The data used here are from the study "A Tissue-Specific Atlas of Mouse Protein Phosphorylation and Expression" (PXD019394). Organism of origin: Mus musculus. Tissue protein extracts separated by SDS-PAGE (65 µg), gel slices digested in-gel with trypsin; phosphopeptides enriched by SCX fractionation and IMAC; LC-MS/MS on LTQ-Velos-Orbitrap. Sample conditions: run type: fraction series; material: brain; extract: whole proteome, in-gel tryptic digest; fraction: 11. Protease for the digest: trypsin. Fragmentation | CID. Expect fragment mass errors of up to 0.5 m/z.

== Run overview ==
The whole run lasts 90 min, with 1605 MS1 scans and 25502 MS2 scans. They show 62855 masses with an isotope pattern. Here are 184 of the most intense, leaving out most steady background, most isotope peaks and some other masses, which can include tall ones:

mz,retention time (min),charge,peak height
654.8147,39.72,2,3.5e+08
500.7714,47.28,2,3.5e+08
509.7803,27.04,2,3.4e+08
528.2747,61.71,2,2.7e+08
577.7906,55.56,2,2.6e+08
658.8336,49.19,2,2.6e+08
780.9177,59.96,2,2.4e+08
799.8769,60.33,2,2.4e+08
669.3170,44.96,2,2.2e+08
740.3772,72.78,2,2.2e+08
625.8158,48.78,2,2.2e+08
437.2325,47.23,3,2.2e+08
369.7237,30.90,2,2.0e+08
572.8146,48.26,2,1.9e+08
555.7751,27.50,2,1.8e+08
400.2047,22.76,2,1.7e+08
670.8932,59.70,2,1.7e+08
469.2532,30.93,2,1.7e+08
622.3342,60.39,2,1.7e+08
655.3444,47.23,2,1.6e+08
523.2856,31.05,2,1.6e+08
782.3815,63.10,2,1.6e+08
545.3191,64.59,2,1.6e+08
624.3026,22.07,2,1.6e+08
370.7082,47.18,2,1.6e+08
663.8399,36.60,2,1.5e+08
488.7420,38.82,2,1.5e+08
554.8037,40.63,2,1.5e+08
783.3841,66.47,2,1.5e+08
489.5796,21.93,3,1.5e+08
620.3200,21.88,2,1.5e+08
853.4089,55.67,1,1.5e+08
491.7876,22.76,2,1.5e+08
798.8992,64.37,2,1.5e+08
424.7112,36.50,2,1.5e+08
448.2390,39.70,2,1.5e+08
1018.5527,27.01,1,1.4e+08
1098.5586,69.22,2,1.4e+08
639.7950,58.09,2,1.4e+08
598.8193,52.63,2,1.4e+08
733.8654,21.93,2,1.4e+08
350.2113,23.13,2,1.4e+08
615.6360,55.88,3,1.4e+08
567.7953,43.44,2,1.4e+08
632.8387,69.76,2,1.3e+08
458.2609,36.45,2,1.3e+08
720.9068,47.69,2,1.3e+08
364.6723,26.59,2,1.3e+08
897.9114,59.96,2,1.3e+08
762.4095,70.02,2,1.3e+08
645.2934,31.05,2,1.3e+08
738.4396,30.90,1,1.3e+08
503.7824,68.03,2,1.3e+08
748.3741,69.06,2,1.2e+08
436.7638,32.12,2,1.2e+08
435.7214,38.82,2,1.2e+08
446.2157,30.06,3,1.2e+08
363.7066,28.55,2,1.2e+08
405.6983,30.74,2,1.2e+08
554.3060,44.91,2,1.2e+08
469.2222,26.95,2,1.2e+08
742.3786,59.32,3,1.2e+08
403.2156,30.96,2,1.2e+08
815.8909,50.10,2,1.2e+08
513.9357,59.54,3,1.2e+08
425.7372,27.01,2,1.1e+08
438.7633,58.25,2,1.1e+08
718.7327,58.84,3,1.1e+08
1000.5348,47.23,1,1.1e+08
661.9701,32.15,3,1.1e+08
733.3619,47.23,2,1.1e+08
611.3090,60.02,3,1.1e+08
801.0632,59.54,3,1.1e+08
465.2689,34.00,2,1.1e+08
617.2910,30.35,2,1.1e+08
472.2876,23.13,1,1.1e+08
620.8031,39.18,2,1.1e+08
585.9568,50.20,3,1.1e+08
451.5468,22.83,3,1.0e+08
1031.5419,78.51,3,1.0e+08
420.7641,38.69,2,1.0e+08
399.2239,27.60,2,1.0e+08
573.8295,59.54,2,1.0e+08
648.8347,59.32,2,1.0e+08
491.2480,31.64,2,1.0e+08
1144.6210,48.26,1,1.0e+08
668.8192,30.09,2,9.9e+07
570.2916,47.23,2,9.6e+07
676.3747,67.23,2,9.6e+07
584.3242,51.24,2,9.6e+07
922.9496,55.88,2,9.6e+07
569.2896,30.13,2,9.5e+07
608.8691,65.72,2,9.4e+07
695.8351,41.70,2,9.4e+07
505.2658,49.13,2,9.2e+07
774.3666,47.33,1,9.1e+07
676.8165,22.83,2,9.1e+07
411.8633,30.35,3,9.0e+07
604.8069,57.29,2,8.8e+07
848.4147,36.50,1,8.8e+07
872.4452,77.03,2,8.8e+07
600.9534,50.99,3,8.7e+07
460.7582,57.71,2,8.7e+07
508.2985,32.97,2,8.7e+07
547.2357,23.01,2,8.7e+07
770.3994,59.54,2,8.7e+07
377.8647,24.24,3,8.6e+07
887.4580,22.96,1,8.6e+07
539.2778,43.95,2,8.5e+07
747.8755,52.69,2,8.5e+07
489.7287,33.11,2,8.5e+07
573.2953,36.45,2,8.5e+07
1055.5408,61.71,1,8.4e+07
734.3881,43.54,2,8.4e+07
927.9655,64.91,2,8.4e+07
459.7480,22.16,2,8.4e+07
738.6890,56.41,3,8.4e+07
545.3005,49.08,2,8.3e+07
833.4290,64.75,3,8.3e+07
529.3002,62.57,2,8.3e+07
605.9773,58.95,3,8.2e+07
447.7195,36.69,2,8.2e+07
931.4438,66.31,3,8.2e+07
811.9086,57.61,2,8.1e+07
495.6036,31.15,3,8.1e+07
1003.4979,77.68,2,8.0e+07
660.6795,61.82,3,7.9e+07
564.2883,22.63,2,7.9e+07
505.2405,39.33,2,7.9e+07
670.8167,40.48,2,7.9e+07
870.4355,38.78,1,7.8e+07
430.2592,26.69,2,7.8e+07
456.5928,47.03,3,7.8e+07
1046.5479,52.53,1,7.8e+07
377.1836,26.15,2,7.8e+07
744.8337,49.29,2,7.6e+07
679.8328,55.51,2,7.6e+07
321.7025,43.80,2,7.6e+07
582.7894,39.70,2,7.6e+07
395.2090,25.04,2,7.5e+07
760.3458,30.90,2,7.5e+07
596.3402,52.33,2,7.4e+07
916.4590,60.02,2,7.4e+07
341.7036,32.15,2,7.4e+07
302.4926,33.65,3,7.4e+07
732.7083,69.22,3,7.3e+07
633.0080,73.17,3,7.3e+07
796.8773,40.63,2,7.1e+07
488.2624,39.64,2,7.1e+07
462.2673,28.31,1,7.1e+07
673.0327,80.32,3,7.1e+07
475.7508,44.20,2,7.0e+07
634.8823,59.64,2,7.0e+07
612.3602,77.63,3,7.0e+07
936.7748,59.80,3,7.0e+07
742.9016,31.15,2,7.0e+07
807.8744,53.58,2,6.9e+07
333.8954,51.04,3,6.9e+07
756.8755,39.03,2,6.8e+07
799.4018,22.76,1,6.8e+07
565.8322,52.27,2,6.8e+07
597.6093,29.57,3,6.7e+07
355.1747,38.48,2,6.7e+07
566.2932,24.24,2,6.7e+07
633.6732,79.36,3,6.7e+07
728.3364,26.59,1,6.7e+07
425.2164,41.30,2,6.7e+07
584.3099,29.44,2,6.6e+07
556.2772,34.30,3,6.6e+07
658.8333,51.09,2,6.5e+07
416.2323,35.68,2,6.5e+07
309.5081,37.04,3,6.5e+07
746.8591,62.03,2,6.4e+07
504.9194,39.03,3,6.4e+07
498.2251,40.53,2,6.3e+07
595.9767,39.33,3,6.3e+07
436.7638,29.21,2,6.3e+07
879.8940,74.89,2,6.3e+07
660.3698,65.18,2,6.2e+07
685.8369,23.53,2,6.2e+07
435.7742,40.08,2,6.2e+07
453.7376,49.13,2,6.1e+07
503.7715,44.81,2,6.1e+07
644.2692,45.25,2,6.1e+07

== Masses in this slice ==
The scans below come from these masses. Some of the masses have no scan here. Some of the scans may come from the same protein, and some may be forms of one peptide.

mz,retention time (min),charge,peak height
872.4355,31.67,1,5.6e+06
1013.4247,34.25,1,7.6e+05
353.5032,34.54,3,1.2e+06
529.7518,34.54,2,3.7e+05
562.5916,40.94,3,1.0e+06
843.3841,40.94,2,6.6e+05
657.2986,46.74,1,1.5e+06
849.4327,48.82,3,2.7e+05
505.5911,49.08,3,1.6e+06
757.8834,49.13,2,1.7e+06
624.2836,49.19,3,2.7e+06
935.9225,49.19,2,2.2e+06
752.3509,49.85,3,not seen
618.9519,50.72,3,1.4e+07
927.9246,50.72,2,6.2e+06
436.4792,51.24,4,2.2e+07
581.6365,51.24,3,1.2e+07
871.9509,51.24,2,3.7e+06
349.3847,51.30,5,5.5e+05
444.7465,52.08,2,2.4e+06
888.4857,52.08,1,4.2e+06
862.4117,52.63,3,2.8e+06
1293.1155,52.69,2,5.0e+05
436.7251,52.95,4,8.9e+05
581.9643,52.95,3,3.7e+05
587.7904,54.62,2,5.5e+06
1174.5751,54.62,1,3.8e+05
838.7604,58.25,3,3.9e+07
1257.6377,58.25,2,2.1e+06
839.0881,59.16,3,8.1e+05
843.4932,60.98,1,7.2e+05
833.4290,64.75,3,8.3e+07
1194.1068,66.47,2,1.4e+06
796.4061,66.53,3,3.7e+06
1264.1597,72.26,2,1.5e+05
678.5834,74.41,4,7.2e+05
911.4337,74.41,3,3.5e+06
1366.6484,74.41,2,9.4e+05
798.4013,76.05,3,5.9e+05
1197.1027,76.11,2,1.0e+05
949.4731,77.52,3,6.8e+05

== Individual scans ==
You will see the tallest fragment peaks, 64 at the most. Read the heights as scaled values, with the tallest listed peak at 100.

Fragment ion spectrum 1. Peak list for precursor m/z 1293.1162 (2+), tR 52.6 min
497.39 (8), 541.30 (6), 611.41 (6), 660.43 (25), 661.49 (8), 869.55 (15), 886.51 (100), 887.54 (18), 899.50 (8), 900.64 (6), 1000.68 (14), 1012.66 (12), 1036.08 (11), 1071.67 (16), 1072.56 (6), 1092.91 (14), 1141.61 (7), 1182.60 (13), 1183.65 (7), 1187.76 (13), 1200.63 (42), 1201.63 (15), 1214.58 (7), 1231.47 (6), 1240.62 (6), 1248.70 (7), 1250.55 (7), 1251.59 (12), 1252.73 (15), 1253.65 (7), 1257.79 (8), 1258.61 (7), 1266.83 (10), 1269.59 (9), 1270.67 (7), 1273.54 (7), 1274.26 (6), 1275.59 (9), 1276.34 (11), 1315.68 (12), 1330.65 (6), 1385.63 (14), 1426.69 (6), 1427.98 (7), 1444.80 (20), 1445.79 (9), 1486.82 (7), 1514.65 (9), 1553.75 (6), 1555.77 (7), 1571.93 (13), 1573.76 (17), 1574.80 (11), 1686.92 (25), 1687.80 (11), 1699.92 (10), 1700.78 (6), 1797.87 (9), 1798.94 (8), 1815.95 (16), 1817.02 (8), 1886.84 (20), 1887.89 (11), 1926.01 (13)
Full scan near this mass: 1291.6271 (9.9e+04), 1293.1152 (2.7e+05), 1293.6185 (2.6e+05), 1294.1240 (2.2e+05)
Possible peptides: {"ASNELALAELEEDEGKPEGPANSSK": 0.99}
Peak identities: 660.43 -> y7, 886.51 -> y9, 1071.67 -> y11, 1200.63 -> y12, 1315.68 -> y13, 1444.80 -> y14, 1573.76 -> y15, 1686.92 -> y16, 1815.95 -> y17, 1886.84 -> y18, 1000.68 -> y19^2, 1036.08 -> y20^2, 1092.91 -> y21^2, 1257.79 -> y24^2, 899.50 -> b9, 1012.66 -> b10, 1141.61 -> b11, 1270.67 -> b12, 1385.63 -> b13, 1514.65 -> b14, 1571.93 -> b15, 1699.92 -> b16, 1926.01 -> b18, 869.55 -> y9-NH3, 1182.60 -> y12-H2O, 1426.69 -> y14-H2O, 1555.77 -> y15-H2O, 1797.87 -> y17-H2O, 1248.70 -> y24-H2O^2, 497.39 -> b5-H2O, 1252.73 -> b12-H2O, 1553.75 -> b15-H2O, 1486.82 -> a14, 661.49 -> y7 isotope, 887.54 -> y9 isotope, 900.64 -> b9 isotope, 1072.56 -> y11 isotope, 1201.63 -> y12 isotope, 1445.79 -> y14 isotope, 1574.80 -> y15 isotope, 1687.80 -> y16 isotope, 1700.78 -> b16 isotope, 1817.02 -> y17 isotope, 1887.89 -> y18 isotope

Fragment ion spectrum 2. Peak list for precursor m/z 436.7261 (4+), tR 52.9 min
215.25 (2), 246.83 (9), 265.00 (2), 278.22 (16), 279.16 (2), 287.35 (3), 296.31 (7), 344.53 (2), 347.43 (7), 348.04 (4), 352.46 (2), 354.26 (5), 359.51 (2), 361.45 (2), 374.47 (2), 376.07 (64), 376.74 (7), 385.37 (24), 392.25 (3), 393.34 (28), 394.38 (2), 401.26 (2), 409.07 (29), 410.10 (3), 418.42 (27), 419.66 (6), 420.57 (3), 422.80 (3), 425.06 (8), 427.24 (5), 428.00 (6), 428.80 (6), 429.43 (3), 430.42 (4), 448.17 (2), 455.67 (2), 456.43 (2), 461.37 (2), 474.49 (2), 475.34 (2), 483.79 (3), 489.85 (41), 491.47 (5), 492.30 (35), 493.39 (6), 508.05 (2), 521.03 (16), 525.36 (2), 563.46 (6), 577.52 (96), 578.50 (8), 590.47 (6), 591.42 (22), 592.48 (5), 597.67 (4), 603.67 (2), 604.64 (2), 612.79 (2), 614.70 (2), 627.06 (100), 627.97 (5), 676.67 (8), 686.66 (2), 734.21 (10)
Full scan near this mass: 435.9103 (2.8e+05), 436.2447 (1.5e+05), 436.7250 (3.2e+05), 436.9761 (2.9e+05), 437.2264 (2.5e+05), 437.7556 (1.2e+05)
Possible peptides: {"FREWHHFLVVN[Deamidated]MK": 0.95}
Peak identities: 278.22 -> y2, 393.34 -> y3, 492.30 -> y4, 246.83 -> y4^2, 591.42 -> y5, 376.07 -> y9^3, 521.03 -> b7^2, 577.52 -> b8^2, 385.37 -> b8^3, 627.06 -> b9^2, 418.42 -> b9^3, 734.21 -> b11^2, 489.85 -> b11^3, 394.38 -> y3 isotope, 493.39 -> y4 isotope, 592.48 -> y5 isotope

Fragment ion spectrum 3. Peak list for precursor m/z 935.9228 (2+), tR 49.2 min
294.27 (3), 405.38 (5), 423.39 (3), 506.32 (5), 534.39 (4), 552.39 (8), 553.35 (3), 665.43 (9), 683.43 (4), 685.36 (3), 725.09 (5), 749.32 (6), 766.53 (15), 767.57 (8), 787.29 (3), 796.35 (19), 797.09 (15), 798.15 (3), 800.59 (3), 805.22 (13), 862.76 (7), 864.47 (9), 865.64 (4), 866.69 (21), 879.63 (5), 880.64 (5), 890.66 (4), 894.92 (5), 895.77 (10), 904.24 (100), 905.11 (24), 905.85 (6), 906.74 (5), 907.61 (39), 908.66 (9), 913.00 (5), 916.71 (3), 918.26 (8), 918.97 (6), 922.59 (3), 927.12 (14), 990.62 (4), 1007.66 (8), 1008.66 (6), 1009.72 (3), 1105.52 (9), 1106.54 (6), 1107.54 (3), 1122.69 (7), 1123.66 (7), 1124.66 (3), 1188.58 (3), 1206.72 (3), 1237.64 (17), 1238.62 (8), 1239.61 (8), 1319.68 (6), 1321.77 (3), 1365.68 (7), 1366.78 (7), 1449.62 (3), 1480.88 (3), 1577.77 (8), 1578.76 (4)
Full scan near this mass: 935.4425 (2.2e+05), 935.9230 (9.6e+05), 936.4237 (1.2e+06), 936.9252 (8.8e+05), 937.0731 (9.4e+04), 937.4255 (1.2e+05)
Possible peptides: {"M[Oxidation]DQDKDDQITLEEFK": 0.99}
Peak identities: 294.27 -> y2, 423.39 -> y3, 552.39 -> y4, 665.43 -> y5, 766.53 -> y6, 879.63 -> y7, 1007.66 -> y8, 1122.69 -> y9, 1237.64 -> y10, 683.43 -> y11^2, 1480.88 -> y12, 805.22 -> y13^2, 506.32 -> b4, 749.32 -> b6, 864.47 -> b7, 1105.52 -> b9, 1206.72 -> b10, 1319.68 -> b11, 1577.77 -> b13, 405.38 -> y3-H2O, 534.39 -> y4-H2O, 990.62 -> y8-NH3, 1188.58 -> b10-H2O, 927.12 -> precursor-H2O^2, 553.35 -> y4 isotope, 767.57 -> y6 isotope, 865.64 -> b7 isotope, 1008.66 -> y8 isotope, 1106.54 -> b9 isotope, 1238.62 -> y10 isotope, 1578.76 -> b13 isotope

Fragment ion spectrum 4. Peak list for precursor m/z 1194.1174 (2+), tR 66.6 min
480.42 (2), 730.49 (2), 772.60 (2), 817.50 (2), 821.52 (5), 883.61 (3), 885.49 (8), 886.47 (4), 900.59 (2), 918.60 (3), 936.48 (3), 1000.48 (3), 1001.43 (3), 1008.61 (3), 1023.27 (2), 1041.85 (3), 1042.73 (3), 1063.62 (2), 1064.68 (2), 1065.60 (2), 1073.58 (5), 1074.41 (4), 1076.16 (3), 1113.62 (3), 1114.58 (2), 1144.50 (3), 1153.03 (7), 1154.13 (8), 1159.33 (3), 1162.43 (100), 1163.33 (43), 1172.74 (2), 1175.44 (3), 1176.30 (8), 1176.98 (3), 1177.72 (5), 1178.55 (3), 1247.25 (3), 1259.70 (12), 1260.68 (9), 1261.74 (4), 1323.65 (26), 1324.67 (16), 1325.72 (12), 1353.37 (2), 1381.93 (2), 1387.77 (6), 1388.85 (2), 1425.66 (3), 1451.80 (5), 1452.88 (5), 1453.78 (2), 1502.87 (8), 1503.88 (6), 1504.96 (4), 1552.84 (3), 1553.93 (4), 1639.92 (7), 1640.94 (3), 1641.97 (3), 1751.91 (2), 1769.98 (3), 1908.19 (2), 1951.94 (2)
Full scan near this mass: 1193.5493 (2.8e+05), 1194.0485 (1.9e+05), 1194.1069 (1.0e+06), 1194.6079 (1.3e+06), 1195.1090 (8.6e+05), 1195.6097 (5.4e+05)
Possible peptides: {"IQTYLESTKPIIDLYEEM[Oxidation]GK": 0.90}
Peak identities: 885.49 -> y7, 1000.48 -> y8, 1113.62 -> y9, 1323.65 -> y11, 1451.80 -> y12, 1552.84 -> y13, 1639.92 -> y14, 1073.58 -> y18^2, 936.48 -> b8, 1064.68 -> b9, 1387.77 -> b12, 1502.87 -> b13, 1908.19 -> b16, 1751.91 -> y15-NH3, 730.49 -> b6-H2O, 817.50 -> b7-H2O, 918.60 -> b8-H2O, 886.47 -> y7 isotope, 1001.43 -> y8 isotope, 1114.58 -> y9 isotope, 1324.67 -> y11 isotope, 1388.85 -> b12 isotope, 1452.88 -> y12 isotope, 1503.88 -> b13 isotope, 1553.93 -> y13 isotope, 1640.94 -> y14 isotope

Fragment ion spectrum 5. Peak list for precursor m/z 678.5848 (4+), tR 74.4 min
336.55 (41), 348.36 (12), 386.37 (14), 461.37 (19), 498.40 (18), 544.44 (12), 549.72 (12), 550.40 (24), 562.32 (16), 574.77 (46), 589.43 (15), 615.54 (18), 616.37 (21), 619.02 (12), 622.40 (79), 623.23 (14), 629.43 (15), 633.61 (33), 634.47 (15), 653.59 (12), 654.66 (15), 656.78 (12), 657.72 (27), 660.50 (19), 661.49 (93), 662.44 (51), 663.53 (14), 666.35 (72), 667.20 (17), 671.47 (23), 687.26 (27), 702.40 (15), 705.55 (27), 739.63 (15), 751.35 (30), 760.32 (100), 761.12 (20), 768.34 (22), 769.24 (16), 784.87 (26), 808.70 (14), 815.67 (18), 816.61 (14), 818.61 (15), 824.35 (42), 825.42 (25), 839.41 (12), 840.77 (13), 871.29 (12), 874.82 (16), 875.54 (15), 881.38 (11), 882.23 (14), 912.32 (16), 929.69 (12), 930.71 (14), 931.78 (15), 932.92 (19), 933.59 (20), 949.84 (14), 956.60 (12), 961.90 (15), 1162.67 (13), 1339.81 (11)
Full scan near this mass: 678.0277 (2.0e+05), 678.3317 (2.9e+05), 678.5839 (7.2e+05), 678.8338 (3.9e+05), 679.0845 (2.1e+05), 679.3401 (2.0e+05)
Possible peptides: {"YVWLVYEQEQPLSC[Carbamidomethyl]DEPILSNK with an M+1 precursor": 0.80, "YVWLVYEQEQ[Deamidated]PLSC[Carbamidomethyl]DEPILSNK": 0.15}
Peak identities under the best match: 348.36 -> y3, 461.37 -> y4, 671.47 -> y6, 336.55 -> y6^2, 1162.67 -> y10, 687.26 -> y12^2, 751.35 -> y13^2, 815.67 -> y14^2, 562.32 -> b4, 661.49 -> b5, 818.61 -> b13^2, 662.44 -> b5 isotope

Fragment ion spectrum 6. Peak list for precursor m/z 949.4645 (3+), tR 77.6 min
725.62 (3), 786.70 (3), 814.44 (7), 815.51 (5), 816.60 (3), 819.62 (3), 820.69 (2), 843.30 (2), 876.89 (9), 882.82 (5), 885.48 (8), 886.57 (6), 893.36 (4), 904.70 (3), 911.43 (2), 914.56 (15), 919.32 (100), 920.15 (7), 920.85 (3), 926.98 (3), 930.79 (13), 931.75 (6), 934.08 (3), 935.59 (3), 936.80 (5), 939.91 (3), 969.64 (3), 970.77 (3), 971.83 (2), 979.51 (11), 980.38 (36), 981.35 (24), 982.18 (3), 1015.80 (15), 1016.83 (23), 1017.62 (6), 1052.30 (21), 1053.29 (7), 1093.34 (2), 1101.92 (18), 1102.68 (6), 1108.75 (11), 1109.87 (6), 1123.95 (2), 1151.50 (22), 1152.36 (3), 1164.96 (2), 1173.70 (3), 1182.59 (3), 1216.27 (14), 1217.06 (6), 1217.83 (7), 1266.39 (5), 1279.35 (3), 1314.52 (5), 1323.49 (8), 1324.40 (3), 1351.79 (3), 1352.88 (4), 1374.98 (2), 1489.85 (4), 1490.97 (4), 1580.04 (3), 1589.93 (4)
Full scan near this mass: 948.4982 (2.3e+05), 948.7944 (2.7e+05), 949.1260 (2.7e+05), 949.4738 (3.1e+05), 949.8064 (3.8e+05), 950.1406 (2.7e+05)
Possible peptides: {"SINTEVVAC[Carbamidomethyl]SVDSQFTHLAWIN[Deamidated]TPR": 0.70, "SINTEVVAC[Carbamidomethyl]SVDSQ[Deamidated]FTHLAWINTPR": 0.20}
Peak identities under the best match: 1108.75 -> y9, 1016.83 -> y17^2, 1052.30 -> y18^2, 1101.92 -> y19^2, 1151.50 -> y20^2, 1216.27 -> y21^2, 814.44 -> b8, 876.89 -> y23-H2O^3, 914.56 -> y24-H2O^3, 1109.87 -> y9 isotope

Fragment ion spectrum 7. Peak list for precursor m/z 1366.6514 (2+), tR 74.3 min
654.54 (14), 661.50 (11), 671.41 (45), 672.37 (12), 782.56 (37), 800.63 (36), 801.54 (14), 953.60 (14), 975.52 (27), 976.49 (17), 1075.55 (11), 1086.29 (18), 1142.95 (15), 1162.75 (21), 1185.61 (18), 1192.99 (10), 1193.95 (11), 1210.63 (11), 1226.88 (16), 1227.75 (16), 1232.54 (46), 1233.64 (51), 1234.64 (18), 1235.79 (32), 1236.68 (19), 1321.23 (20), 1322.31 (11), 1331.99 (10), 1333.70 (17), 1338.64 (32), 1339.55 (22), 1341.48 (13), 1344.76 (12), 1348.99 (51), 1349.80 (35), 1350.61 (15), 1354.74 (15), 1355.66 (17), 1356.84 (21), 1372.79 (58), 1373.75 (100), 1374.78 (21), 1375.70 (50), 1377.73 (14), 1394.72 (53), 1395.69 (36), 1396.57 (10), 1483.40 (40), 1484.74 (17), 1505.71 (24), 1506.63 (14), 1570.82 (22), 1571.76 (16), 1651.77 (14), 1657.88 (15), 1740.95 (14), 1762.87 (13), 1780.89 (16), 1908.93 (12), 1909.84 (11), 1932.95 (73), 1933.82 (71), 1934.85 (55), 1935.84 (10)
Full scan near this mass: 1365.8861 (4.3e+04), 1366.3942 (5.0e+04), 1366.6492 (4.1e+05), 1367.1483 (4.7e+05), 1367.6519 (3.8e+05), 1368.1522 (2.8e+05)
Possible peptides: {"YVWLVYEQEQPLSC[Carbamidomethyl]DEPILSNK, carrying a sodium ion in place of a proton (+21.982 Da) at an undetermined site": 0.90}
Peak identities: 671.41 -> y6, 800.63 -> y7, 1075.55 -> y9, 1162.75 -> y10, 1372.79 -> y12, 1651.77 -> y14, 1908.93 -> y16, 1086.29 -> y18^2, 1142.95 -> y19^2, 1235.79 -> y20^2, 661.50 -> b5, 953.60 -> b7, 1232.54 -> b9, 1570.82 -> b12, 1657.88 -> b13, 1932.95 -> b15, 654.54 -> y6-NH3, 1354.74 -> y12-H2O, 1355.66 -> y12-NH3, 1762.87 -> y15-NH3, 672.37 -> y6 isotope, 801.54 -> y7 isotope, 1571.76 -> b12 isotope, 1909.84 -> y16 isotope, 1933.82 -> b15 isotope

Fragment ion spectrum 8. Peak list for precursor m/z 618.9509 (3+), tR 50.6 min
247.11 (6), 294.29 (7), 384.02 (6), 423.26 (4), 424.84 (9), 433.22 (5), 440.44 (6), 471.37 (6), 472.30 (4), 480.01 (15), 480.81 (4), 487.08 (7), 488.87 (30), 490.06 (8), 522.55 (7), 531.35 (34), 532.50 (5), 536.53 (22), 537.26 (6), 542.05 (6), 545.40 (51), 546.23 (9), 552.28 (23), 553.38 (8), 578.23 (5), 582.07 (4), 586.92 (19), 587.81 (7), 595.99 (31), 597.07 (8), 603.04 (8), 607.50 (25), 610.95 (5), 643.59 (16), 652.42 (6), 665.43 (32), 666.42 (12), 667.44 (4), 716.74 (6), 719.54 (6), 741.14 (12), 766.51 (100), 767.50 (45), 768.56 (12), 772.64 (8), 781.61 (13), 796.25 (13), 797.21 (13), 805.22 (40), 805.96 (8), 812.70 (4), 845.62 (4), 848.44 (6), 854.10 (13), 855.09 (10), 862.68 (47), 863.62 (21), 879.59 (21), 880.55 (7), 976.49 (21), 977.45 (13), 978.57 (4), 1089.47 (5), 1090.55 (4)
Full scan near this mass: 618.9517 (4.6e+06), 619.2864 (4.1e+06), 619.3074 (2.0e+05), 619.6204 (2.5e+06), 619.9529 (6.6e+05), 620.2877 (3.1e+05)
Compared with scan 3, this peptide measures about 16.00 Da lighter. Recurring here: scan 3's y2, y3, y4, y5, y6, y7 and y13^2. Shifted by that mass: that scan's b7 to 848.44, b9 to 1089.47.
Possible peptides: {"MDQDKDDQITLEEFK": 0.99}
Peak identities: 294.29 -> y2, 423.26 -> y3, 552.28 -> y4, 665.43 -> y5, 766.51 -> y6, 879.59 -> y7, 440.44 -> y7^2, 741.14 -> y12^2, 805.22 -> y13^2, 862.68 -> y14^2, 247.11 -> b2, 848.44 -> b7, 424.84 -> b7^2, 976.49 -> b8, 488.87 -> b8^2, 1089.47 -> b9, 545.40 -> b9^2, 595.99 -> b10^2, 652.42 -> b11^2, 781.61 -> b13^2, 480.01 -> b8-H2O^2, 536.53 -> b9-H2O^2, 586.92 -> b10-H2O^2, 643.59 -> b11-H2O^2, 553.38 -> y4 isotope, 666.42 -> y5 isotope, 767.50 -> y6 isotope, 880.55 -> y7 isotope, 977.45 -> b8 isotope, 1090.55 -> b9 isotope

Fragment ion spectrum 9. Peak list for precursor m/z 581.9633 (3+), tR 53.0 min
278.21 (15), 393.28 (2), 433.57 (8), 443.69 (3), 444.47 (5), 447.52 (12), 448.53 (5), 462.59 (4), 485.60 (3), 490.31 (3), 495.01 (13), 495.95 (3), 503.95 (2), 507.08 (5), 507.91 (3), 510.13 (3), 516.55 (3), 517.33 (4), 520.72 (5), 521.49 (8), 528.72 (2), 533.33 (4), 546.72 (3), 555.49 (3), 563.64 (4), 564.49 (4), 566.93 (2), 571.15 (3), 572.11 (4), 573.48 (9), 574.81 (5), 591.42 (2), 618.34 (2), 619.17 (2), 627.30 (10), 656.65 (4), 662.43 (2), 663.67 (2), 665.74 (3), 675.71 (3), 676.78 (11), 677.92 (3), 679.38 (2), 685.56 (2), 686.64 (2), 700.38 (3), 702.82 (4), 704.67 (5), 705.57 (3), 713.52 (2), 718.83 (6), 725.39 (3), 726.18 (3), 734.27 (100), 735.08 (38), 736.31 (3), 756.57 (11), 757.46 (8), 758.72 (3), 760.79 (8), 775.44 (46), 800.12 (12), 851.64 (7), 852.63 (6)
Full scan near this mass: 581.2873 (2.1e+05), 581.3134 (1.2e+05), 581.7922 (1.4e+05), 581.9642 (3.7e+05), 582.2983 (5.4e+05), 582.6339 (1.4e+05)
The same neutral mass as scan 2, at another charge and at about the same time. Recurring here: scan 2's b9^2, b11^2, y2 and y3.
Possible peptides: {"FREWHHFLVVN[Deamidated]MK": 0.98}
Peak identities: 278.21 -> y2, 393.28 -> y3, 704.67 -> y6, 851.64 -> y7, 495.01 -> y8^2, 433.57 -> b3, 756.57 -> b5, 447.52 -> b6^2, 627.30 -> b9^2, 676.78 -> b10^2, 734.27 -> b11^2, 573.48 -> y5-H2O, 705.57 -> y6 isotope

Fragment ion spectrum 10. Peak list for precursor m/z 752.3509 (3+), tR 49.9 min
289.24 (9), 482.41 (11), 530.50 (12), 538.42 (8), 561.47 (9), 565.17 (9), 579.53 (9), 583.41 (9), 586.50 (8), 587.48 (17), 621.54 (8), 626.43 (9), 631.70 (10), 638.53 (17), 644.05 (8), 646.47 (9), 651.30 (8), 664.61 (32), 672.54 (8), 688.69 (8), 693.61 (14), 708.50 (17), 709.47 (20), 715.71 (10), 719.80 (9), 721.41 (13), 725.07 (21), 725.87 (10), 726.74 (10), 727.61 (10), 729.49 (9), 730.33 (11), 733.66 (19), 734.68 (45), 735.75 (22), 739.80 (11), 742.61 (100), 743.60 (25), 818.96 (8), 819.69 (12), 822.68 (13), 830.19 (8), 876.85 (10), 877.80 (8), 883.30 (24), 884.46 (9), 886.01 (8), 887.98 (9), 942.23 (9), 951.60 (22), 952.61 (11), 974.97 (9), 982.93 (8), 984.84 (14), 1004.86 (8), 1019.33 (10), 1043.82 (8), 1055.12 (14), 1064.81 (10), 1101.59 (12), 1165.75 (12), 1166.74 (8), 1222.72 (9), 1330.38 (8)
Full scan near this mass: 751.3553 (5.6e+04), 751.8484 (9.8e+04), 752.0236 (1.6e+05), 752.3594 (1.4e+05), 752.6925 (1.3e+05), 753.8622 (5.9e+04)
Possible peptides: {"MDQDKDDQ[Deamidated]ITLEEFKEAAK": 0.65, "MDQ[Deamidated]DKDDQITLEEFKEAAK": 0.25}
Peak identities under the best match: 289.24 -> y3, 693.61 -> y6, 822.68 -> y7, 951.60 -> y8, 1064.81 -> y9, 1165.75 -> y10, 583.41 -> y10^2, 819.69 -> y14^2, 733.66 -> b6, 1055.12 -> b18^2, 664.61 -> y17-H2O^3, 587.48 -> b10-H2O^2, 644.05 -> b11-H2O^2, 708.50 -> b12-H2O^2, 952.61 -> y8 isotope, 1166.74 -> y10 isotope

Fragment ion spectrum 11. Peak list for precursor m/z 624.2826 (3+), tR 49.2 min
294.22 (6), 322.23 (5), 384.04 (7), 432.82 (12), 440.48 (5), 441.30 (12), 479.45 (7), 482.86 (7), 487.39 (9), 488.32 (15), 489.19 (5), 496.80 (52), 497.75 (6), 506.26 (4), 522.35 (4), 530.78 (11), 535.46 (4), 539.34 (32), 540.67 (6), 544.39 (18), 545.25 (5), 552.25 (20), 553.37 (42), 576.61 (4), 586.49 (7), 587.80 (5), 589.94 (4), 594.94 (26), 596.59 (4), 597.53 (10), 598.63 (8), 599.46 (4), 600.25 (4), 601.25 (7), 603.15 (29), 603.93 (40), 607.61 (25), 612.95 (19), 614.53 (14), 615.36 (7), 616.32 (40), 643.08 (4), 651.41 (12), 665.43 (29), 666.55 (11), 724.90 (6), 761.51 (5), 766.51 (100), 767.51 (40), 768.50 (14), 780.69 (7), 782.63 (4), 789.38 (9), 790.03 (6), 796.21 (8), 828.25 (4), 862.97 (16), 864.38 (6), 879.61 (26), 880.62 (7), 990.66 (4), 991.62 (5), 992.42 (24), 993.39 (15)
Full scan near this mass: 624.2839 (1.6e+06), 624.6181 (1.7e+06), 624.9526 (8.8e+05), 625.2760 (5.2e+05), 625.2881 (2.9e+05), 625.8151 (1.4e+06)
Same neutral mass as scan 3, at another charge and at about the same time. Recurring here: that scan's b4, b7, y2, y4, y5, y6 and y7.
Possible peptides: {"M[Oxidation]DQDKDDQITLEEFK": 0.99}
Peak identities: 294.22 -> y2, 552.25 -> y4, 665.43 -> y5, 766.51 -> y6, 879.61 -> y7, 440.48 -> y7^2, 506.26 -> b4, 864.38 -> b7, 432.82 -> b7^2, 992.42 -> b8, 496.80 -> b8^2, 553.37 -> b9^2, 603.93 -> b10^2, 724.90 -> b12^2, 789.38 -> b13^2, 616.32 -> b5-H2O, 544.39 -> b9-H2O^2, 594.94 -> b10-H2O^2, 651.41 -> b11-H2O^2, 666.55 -> y5 isotope, 767.51 -> y6 isotope, 880.62 -> y7 isotope, 993.39 -> b8 isotope

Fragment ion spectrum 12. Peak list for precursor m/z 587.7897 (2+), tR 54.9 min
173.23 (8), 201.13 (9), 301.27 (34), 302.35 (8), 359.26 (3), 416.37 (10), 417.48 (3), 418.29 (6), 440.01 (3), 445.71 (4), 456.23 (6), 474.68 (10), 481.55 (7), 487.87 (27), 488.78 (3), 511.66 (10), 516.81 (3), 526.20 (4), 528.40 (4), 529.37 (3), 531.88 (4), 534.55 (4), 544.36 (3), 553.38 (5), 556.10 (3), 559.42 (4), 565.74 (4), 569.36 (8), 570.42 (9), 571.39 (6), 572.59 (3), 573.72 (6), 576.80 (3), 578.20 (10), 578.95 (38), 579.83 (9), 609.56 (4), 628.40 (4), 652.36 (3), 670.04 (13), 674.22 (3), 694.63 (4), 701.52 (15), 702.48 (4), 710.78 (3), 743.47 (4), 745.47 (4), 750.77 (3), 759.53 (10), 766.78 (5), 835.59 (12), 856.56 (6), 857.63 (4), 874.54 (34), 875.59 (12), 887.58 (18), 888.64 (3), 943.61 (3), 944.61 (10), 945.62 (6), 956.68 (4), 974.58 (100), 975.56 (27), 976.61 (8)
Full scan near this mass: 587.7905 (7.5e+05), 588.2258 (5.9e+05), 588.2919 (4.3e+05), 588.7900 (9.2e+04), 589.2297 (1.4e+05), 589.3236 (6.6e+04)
Possible peptides: {"SISWDGLDPGK": 0.99}
Peak identities: 301.27 -> y3, 416.37 -> y4, 701.52 -> y7, 887.58 -> y8, 974.58 -> y9, 487.87 -> y9^2, 201.13 -> b2, 759.53 -> b7, 874.54 -> b8, 956.68 -> y9-H2O, 628.40 -> b6-H2O, 856.56 -> b8-H2O, 173.23 -> a2, 943.61 -> a9, 578.95 -> precursor-H2O^2, 417.48 -> y4 isotope, 702.48 -> y7 isotope, 857.63 -> b8-H2O isotope, 875.59 -> b8 isotope, 888.64 -> y8 isotope, 975.56 -> y9 isotope

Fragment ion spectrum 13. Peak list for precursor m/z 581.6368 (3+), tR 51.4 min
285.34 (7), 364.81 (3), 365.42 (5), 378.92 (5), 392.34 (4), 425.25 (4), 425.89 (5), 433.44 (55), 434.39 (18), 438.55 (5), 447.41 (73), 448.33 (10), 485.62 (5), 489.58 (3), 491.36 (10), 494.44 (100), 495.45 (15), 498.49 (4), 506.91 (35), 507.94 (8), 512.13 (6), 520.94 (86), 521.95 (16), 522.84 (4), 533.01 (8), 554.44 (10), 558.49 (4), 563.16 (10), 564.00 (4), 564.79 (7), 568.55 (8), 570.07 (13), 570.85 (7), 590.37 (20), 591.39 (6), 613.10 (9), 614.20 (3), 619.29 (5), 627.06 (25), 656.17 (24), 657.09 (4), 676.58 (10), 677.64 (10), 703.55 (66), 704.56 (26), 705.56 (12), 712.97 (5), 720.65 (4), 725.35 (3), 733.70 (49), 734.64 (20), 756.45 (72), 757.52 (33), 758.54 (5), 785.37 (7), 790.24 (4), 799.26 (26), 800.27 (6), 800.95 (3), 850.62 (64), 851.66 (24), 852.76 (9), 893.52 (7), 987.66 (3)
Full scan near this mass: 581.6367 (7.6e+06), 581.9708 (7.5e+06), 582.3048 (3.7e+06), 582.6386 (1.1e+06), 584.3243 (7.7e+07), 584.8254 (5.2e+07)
Compared with scan 9, this peptide measures about 0.98 Da lighter. Recurring here: that scan's b3, b5, b6^2, b9^2 and b10^2.
Possible peptides: {"FREWHHFLVVNMK": 0.99}
Peak identities: 392.34 -> y3, 491.36 -> y4, 590.37 -> y5, 703.55 -> y6, 850.62 -> y7, 425.89 -> y7^2, 987.66 -> y8, 494.44 -> y8^2, 563.16 -> y9^2, 656.17 -> y10^2, 720.65 -> y11^2, 433.44 -> b3, 756.45 -> b5, 893.52 -> b6, 447.41 -> b6^2, 520.94 -> b7^2, 627.06 -> b9^2, 676.58 -> b10^2, 733.70 -> b11^2, 799.26 -> b12^2, 568.55 -> b8-H2O^2, 533.01 -> y12^3 or b12^3, 434.39 -> b3 isotope, 704.56 -> y6 isotope, 757.52 -> b5 isotope, 851.66 -> y7 isotope

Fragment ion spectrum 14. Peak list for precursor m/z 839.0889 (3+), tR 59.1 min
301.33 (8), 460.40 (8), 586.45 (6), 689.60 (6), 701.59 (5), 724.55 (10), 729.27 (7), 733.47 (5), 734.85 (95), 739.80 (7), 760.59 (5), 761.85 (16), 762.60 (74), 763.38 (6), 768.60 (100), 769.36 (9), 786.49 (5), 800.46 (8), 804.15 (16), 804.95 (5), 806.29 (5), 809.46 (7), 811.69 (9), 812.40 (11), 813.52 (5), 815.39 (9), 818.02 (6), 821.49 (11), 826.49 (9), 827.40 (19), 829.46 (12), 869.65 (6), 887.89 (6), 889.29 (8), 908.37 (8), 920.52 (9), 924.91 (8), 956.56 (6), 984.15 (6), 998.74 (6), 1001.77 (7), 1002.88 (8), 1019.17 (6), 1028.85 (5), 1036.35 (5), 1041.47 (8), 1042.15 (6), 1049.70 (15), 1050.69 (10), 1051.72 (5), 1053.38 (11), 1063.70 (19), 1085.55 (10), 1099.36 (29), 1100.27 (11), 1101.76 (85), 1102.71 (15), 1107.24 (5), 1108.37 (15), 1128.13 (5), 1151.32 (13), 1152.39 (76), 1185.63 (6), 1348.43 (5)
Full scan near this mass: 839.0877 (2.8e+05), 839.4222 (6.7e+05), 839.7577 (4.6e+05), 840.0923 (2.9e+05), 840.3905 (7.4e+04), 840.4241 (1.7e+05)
Possible peptides: {"VLTPTQVM[Oxidation]N[Deamidated]RPSSISWDGLDPGK": 0.90}
Peak identities: 301.33 -> y3, 586.45 -> y6, 889.29 -> y16^2, 1053.38 -> y19^2, 1101.76 -> y20^2, 734.85 -> y20^3, 1152.39 -> y21^2, 768.60 -> y21^3, 908.37 -> b16^2, 1108.37 -> b20^2, 1041.47 -> b19-H2O^2, 762.60 -> b14-H2O^2 or y21-H2O^3, 815.39 -> y15^2 or b15^2

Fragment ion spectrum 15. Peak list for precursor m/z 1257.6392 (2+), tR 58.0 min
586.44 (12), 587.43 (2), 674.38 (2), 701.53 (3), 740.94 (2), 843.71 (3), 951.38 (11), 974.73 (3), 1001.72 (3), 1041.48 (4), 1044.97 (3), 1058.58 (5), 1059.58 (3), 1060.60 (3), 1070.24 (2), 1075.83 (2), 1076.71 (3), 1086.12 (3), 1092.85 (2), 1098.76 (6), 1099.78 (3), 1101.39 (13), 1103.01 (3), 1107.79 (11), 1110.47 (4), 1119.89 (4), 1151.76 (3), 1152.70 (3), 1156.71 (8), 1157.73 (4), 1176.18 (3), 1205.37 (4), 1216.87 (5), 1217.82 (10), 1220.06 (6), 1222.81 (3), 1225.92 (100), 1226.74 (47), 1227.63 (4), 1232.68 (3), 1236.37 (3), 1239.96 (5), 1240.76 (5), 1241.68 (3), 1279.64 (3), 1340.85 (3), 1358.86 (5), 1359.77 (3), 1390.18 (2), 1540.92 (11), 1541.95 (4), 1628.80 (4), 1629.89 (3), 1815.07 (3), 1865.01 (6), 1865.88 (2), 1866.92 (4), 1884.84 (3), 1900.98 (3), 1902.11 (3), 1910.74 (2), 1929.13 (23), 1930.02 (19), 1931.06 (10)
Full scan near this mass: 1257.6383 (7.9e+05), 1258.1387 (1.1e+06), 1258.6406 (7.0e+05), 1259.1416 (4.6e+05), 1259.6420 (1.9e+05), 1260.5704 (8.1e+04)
Compared with scan 12, this peptide measures about 1339.70 Da heavier. Shared peaks include scan 12's y7 and y9. Moved by the same mass: scan 12's b2 to 1540.92 (b14 here).
Possible peptides: {"VLTPTQVM[Oxidation]NRPSSISWDGLDPGK": 0.90}
Peak identities: 586.44 -> y6, 701.53 -> y7, 974.73 -> y9, 1358.86 -> y13, 1628.80 -> y15, 1101.39 -> y20^2, 1151.76 -> y21^2, 1156.71 -> b10, 1540.92 -> b14, 1929.13 -> b17, 1107.79 -> b20^2, 1225.92 -> a11, 587.43 -> y6 isotope, 1359.77 -> y13 isotope, 1541.95 -> b14 isotope, 1629.89 -> y15 isotope, 1930.02 -> b17 isotope

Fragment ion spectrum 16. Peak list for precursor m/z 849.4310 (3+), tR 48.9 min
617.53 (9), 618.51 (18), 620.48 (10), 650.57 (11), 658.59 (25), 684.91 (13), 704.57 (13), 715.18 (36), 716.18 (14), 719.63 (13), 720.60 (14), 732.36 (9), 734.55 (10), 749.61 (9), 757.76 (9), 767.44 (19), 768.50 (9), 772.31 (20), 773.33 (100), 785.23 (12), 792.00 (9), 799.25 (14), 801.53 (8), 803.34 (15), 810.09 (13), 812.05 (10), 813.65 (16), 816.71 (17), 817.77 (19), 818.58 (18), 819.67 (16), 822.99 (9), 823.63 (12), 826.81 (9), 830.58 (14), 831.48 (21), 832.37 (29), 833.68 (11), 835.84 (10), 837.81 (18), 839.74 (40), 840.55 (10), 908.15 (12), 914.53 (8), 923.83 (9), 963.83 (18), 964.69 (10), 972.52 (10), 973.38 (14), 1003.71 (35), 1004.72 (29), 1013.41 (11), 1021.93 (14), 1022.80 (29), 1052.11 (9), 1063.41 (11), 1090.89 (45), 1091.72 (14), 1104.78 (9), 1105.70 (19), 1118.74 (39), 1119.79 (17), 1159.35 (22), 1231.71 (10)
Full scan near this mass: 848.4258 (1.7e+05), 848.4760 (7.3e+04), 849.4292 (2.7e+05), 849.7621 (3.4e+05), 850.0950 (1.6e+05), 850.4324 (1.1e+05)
Possible peptides: {"TQHHVEAFVEHLN[Deamidated]GQVVVSASTR": 0.98}
Peak identities: 620.48 -> y6, 719.63 -> y7, 1003.71 -> y10, 1118.74 -> y11, 1231.71 -> y12, 684.91 -> y13^2, 749.61 -> y14^2, 799.25 -> y15^2, 908.15 -> y17^2, 972.52 -> y18^2, 1090.89 -> y20^2, 1159.35 -> y21^2, 773.33 -> y21^3, 732.36 -> b6, 803.34 -> b7, 658.59 -> b11^2, 715.18 -> b12^2, 914.53 -> b16^2, 1119.79 -> y11 isotope

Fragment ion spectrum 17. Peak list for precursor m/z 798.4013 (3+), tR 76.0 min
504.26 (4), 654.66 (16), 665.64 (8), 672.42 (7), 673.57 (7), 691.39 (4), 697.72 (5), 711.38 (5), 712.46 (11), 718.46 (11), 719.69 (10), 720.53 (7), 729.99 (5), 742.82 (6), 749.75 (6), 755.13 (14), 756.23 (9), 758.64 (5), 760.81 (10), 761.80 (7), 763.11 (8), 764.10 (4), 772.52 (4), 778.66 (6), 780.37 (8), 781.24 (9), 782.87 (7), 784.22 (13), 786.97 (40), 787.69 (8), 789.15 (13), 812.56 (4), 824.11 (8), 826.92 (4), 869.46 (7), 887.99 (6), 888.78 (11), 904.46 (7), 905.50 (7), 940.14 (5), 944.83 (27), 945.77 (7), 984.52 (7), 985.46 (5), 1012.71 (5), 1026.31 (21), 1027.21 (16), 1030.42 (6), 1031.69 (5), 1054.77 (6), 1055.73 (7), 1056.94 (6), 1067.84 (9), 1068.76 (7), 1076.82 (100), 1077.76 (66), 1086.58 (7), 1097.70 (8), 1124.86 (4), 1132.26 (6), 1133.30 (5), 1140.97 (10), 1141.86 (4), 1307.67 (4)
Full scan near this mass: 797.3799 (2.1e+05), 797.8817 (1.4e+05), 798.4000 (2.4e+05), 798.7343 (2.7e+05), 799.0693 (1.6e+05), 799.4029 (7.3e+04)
Possible peptides: {"IQTYLESTKPIIDLYEEMGK plus a sodium ion in place of a proton (+21.982 Da), site not determined": 0.90}
Peak identities: 869.46 -> y7, 984.52 -> y8, 1307.67 -> y11, 654.66 -> y11^2, 718.46 -> y12^2, 812.56 -> y14^2, 887.99 -> y15^2, 944.83 -> y16^2, 1026.31 -> y17^2, 1076.82 -> y18^2, 1140.97 -> y19^2, 1086.58 -> b9, 763.11 -> b13^2, 985.46 -> y8 isotope

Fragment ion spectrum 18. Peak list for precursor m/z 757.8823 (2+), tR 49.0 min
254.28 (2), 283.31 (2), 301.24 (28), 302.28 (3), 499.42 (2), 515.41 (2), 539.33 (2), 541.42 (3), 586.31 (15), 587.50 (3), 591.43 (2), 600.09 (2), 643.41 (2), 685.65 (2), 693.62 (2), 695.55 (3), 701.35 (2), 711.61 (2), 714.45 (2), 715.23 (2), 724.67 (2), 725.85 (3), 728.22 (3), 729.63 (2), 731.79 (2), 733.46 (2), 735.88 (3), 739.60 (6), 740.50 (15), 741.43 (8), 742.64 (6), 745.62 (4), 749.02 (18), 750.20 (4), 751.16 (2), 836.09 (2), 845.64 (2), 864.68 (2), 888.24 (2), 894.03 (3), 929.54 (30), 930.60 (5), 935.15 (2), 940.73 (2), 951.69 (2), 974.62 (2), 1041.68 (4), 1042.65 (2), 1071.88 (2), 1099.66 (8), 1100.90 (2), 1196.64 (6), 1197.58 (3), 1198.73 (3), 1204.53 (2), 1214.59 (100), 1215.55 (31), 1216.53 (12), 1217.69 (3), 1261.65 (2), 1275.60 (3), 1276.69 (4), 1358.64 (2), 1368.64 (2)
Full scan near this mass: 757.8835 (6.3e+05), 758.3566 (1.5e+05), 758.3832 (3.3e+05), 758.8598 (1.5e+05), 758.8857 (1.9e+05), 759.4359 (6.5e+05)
Compared with scan 12, this peptide measures about 340.19 Da heavier. Recurring here: that scan's y3. Shifted by that mass: that scan's b2 to 541.42 (b5 here), b7 to 1099.66 (b10 here), b8 to 1214.59 (b11 here).
Possible peptides: {"RPSSISWDGLDPGK": 0.99}
Peak identities: 301.24 -> y3, 586.31 -> y6, 541.42 -> b5, 929.54 -> b8, 1099.66 -> b10, 1214.59 -> b11, 1196.64 -> b11-H2O, 749.02 -> precursor-H2O^2, 587.50 -> y6 isotope, 930.60 -> b8 isotope, 1215.55 -> b11 isotope

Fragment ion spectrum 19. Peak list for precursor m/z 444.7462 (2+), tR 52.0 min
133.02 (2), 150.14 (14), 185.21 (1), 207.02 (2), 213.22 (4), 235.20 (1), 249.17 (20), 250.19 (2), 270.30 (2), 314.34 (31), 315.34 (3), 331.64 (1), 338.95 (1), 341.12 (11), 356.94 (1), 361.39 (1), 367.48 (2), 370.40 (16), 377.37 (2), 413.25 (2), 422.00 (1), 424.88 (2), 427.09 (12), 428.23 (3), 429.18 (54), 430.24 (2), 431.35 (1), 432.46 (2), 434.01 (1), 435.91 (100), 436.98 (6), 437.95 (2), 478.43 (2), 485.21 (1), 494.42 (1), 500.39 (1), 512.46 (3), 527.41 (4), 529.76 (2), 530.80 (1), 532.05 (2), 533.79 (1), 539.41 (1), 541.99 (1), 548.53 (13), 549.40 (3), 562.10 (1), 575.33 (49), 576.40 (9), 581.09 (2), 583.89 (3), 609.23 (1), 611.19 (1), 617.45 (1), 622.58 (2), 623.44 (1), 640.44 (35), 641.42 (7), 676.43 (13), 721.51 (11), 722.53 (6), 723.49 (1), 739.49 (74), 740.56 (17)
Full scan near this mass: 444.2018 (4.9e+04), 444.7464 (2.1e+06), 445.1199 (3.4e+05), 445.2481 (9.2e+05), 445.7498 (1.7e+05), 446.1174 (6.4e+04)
Possible peptides: {"VLTPTQVM": 0.99}
Peak identities: 150.14 -> y1, 249.17 -> y2, 377.37 -> y3, 575.33 -> y5, 676.43 -> y6, 213.22 -> b2, 314.34 -> b3, 512.46 -> b5, 640.44 -> b6, 739.49 -> b7, 721.51 -> b7-H2O, 435.91 -> precursor-H2O^2, 576.40 -> y5 isotope, 641.42 -> b6 isotope, 740.56 -> b7 isotope

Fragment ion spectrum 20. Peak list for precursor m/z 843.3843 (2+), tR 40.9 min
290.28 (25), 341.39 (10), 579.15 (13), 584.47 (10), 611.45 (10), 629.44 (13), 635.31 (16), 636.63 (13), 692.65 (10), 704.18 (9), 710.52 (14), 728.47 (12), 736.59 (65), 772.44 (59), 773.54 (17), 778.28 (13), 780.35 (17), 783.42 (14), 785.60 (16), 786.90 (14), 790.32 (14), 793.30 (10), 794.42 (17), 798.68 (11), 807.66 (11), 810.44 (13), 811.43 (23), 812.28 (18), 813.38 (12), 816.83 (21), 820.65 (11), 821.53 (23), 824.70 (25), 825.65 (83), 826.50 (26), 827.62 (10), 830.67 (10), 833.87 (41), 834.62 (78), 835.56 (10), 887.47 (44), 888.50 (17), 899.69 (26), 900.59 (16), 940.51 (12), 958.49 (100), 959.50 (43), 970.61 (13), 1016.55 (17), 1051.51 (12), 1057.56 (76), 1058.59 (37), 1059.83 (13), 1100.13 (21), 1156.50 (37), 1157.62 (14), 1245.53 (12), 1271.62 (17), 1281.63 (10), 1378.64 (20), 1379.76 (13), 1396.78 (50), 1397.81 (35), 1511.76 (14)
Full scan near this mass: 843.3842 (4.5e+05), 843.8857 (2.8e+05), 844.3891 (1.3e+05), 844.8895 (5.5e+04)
Possible peptides: {"LTAEDVVADHTEDDR": 0.99}
Peak identities: 290.28 -> y2, 635.31 -> y5, 772.44 -> y6, 887.47 -> y7, 958.49 -> y8, 1057.56 -> y9, 1156.50 -> y10, 579.15 -> y10^2, 1271.62 -> y11, 636.63 -> y11^2, 736.59 -> y13^2, 786.90 -> y14^2, 629.44 -> b6, 728.47 -> b7, 1051.51 -> b10, 1281.63 -> b12, 1396.78 -> b13, 1511.76 -> b14, 940.51 -> y8-H2O, 611.45 -> b6-H2O, 710.52 -> b7-H2O, 1378.64 -> b13-H2O, 834.62 -> precursor-H2O^2, 773.54 -> y6 isotope, 888.50 -> y7 isotope, 959.50 -> y8 isotope, 1058.59 -> y9 isotope, 1157.62 -> y10 isotope, 1379.76 -> b13-H2O isotope, 1397.81 -> b13 isotope

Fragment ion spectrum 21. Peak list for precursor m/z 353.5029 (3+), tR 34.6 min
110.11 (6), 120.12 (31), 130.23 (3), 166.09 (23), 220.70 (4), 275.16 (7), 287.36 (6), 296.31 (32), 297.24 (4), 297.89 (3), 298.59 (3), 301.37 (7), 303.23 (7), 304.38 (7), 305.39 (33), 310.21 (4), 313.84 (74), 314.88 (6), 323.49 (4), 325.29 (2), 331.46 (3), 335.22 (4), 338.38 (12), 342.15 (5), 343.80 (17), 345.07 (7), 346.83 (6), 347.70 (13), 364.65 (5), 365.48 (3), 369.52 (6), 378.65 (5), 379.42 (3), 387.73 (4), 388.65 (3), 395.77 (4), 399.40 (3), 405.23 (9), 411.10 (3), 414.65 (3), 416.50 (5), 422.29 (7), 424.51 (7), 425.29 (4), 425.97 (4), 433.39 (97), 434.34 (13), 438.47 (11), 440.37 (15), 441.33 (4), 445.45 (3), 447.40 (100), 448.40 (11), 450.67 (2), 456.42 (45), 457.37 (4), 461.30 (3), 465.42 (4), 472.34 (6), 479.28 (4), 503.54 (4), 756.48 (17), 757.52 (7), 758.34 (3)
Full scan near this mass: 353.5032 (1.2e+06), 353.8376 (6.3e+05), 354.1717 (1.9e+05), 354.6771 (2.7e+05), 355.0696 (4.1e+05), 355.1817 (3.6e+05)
Relative to scan 13, this peptide measures about 684.40 Da lighter. Shared peaks include scan 13's b3, b5 and b6^2. Moved by the same mass, divided by the ion's charge: scan 13's y7 to 166.09 (y1 here), y8 to 303.23 (y2 here), y10^2 to 313.84 (y4^2 here).
Possible peptides: {"FREWHHF": 0.99}
Peak identities: 166.09 -> y1, 303.23 -> y2, 440.37 -> y3, 313.84 -> y4^2, 456.42 -> y6^2, 433.39 -> b3, 756.48 -> b5, 447.40 -> b6^2, 422.29 -> y3-H2O, 438.47 -> b6-H2O^2, 405.23 -> a3, 347.70 -> precursor-H2O^3, 110.11 -> immonium H, 120.12 -> immonium F, 434.34 -> b3 isotope, 441.33 -> y3 isotope, 757.52 -> b5 isotope

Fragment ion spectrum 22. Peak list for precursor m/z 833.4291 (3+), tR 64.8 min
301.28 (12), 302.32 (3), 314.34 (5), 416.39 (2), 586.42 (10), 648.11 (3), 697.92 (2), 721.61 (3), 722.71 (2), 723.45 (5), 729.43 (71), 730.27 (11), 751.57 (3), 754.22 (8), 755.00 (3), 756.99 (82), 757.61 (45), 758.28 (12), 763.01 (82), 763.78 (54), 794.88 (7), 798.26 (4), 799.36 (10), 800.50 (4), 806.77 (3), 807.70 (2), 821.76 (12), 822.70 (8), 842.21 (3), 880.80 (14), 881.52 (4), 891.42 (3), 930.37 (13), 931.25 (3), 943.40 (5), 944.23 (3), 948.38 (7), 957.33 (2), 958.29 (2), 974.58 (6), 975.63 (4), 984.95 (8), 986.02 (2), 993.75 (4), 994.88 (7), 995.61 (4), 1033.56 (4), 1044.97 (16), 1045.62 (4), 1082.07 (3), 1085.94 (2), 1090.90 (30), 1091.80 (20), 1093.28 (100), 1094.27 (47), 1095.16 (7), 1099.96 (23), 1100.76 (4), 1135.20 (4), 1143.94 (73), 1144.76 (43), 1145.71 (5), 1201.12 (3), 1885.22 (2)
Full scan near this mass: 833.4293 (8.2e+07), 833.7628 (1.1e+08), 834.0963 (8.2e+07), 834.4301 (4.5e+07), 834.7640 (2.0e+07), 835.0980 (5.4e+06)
Compared with scan 15, this peptide measures about 16.00 Da lighter. Shared peaks include scan 15's y6 and y9. Moved by the same mass, divided by the ion's charge: that scan's b20^2 to 1099.96, y20^2 to 1093.28, y21^2 to 1143.94.
Possible peptides: {"VLTPTQVMNRPSSISWDGLDPGK": 0.99}
Peak identities: 301.28 -> y3, 416.39 -> y4, 586.42 -> y6, 974.58 -> y9, 757.61 -> y14^2, 880.80 -> y16^2, 930.37 -> y17^2, 1044.97 -> y19^2, 1093.28 -> y20^2, 729.43 -> y20^3, 1143.94 -> y21^2, 314.34 -> b3, 1099.96 -> b20^2, 756.99 -> y21-H2O^3, 721.61 -> b7-H2O, 1090.90 -> b20-H2O^2, 763.01 -> b14^2 or y21^3, 975.63 -> y9 isotope

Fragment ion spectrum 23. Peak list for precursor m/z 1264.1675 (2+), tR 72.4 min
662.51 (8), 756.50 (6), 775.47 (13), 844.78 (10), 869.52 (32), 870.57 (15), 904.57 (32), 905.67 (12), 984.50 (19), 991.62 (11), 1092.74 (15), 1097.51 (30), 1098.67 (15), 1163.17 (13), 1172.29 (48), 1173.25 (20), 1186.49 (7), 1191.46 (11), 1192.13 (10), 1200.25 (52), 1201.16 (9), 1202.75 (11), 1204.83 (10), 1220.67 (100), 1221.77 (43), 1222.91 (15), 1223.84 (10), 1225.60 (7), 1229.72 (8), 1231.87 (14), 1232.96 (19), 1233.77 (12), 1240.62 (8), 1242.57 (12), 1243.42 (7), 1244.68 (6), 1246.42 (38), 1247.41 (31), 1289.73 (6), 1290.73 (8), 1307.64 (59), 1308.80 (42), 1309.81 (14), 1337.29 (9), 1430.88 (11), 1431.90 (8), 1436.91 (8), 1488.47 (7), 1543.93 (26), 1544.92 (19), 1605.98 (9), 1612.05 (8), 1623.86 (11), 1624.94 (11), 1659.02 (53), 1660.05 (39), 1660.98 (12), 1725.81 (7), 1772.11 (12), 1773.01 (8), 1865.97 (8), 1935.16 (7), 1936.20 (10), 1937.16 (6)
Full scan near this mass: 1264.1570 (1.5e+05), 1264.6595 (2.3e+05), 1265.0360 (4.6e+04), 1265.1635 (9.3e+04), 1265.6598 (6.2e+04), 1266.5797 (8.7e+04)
Relative to scan 17, the neutral mass is about 134.14 Da heavier. Recurring here: that scan's y7, y8 and y11. Shifted by that mass: scan 17's b9 to 1220.67 (b10 here).
Possible peptides: {"RIQTYLESTKPIIDLYEEMGK": 0.90}
Peak identities: 756.50 -> y6, 869.52 -> y7, 984.50 -> y8, 1097.51 -> y9, 1307.64 -> y11, 1623.86 -> y14, 1865.97 -> y16, 1186.49 -> y20^2, 662.51 -> b5, 775.47 -> b6, 904.57 -> b7, 991.62 -> b8, 1092.74 -> b9, 1220.67 -> b10, 1430.88 -> b12, 1543.93 -> b13, 1659.02 -> b14, 1772.11 -> b15, 1935.16 -> b16, 1191.46 -> b20^2, 1290.73 -> y11-NH3, 1605.98 -> y14-H2O, 1202.75 -> b10-H2O, 870.57 -> y7 isotope, 905.67 -> b7 isotope, 1098.67 -> y9 isotope, 1221.77 -> b10 isotope, 1308.80 -> y11 isotope, 1431.90 -> b12 isotope, 1544.92 -> b13 isotope, 1624.94 -> y14 isotope, 1660.05 -> b14 isotope, 1773.01 -> b15 isotope, 1936.20 -> b16 isotope

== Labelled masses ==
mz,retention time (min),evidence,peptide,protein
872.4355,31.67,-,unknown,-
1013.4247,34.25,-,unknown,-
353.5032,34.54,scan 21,FREWHHF,Pebp1
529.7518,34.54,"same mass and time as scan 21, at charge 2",FREWHHF,Pebp1
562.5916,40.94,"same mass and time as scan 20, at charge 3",LTAEDVVADHTEDDR,Tdrp
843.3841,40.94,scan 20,LTAEDVVADHTEDDR,Tdrp
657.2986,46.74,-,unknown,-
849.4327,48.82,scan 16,TQHHVEAFVEHLN[Deamidated]GQVVVSASTR,Mrpl18
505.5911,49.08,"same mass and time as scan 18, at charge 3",RPSSISWDGLDPGK,Pebp1
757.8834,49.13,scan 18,RPSSISWDGLDPGK,Pebp1
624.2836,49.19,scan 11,M[Oxidation]DQDKDDQITLEEFK,Hpcal4
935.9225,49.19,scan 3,M[Oxidation]DQDKDDQITLEEFK,Hpcal4
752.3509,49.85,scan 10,MDQDKDDQ[Deamidated]ITLEEFKEAAK (site uncertain),Hpcal4
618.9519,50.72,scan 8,MDQDKDDQITLEEFK,Hpcal4
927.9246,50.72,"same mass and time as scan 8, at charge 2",MDQDKDDQITLEEFK,Hpcal4
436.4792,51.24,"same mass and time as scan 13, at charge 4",FREWHHFLVVNMK,Pebp1
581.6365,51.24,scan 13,FREWHHFLVVNMK,Pebp1
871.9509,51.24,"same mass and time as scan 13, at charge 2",FREWHHFLVVNMK,Pebp1
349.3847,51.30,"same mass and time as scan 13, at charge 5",FREWHHFLVVNMK,Pebp1
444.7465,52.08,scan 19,VLTPTQVM,Pebp1
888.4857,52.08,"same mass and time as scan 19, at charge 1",VLTPTQVM,Pebp1
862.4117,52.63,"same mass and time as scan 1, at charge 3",ASNELALAELEEDEGKPEGPANSSK,Rab15
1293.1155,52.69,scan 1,ASNELALAELEEDEGKPEGPANSSK,Rab15
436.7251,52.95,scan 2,FREWHHFLVVN[Deamidated]MK,Pebp1
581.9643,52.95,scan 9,FREWHHFLVVN[Deamidated]MK,Pebp1
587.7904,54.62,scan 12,SISWDGLDPGK,Pebp1 (or a close relative)
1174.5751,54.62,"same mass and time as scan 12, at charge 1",SISWDGLDPGK,Pebp1 (or a close relative)
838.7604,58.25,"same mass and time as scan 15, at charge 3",VLTPTQVM[Oxidation]NRPSSISWDGLDPGK,Pebp1
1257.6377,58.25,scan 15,VLTPTQVM[Oxidation]NRPSSISWDGLDPGK,Pebp1
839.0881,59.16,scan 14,VLTPTQVM[Oxidation]N[Deamidated]RPSSISWDGLDPGK,Pebp1
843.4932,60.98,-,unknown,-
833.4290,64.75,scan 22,VLTPTQVMNRPSSISWDGLDPGK,Pebp1
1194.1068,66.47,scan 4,IQTYLESTKPIIDLYEEM[Oxidation]GK,Cmpk1
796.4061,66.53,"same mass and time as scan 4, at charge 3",IQTYLESTKPIIDLYEEM[Oxidation]GK,Cmpk1
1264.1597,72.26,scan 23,RIQTYLESTKPIIDLYEEMGK,Cmpk1
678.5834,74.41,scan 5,YVWLVYEQEQPLSC[Carbamidomethyl]DEPILSNK with an M+1 precursor (uncertain),Pebp1
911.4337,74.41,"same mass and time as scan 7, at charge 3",YVWLVYEQEQPLSC[Carbamidomethyl]DEPILSNK with a sodium ion in place of a proton (+21.982 Da) (unlocalised),Pebp1
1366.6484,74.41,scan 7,"YVWLVYEQEQPLSC[Carbamidomethyl]DEPILSNK plus a sodium ion in place of a proton (+21.982 Da), site not determined",Pebp1
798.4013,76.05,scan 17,IQTYLESTKPIIDLYEEMGK with a sodium ion in place of a proton (+21.982 Da); the site is not settled,Cmpk1
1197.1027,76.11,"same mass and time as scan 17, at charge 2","IQTYLESTKPIIDLYEEMGK and a sodium ion in place of a proton (+21.982 Da), position not fixed by the fragments",Cmpk1
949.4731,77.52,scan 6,SINTEVVAC[Carbamidomethyl]SVDSQFTHLAWIN[Deamidated]TPR (site uncertain),Prdx4

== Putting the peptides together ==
- Scans 2, 5, 7, 9, 12, 13, 14, 15, 18, 19, 21 and 22: 7 peptides of Phosphatidylethanolamine-binding protein 1 (Pebp1, P70296). These scans cover residues 40-62, 81-93 and 120-141 of its 187 residues. 1 of the peptides could also come from a close relative.
- Scans 3, 8, 10 and 11: 2 peptides of Hippocalcin-like protein 4 (Hpcal4, Q8BGZ1). These scans cover residues 158-176 of its 191 residues.
- Scans 4, 17 and 23: 2 peptides of UMP-CMP kinase (Cmpk1, Q9DBP5). These scans cover residues 151-171 of its 196 residues.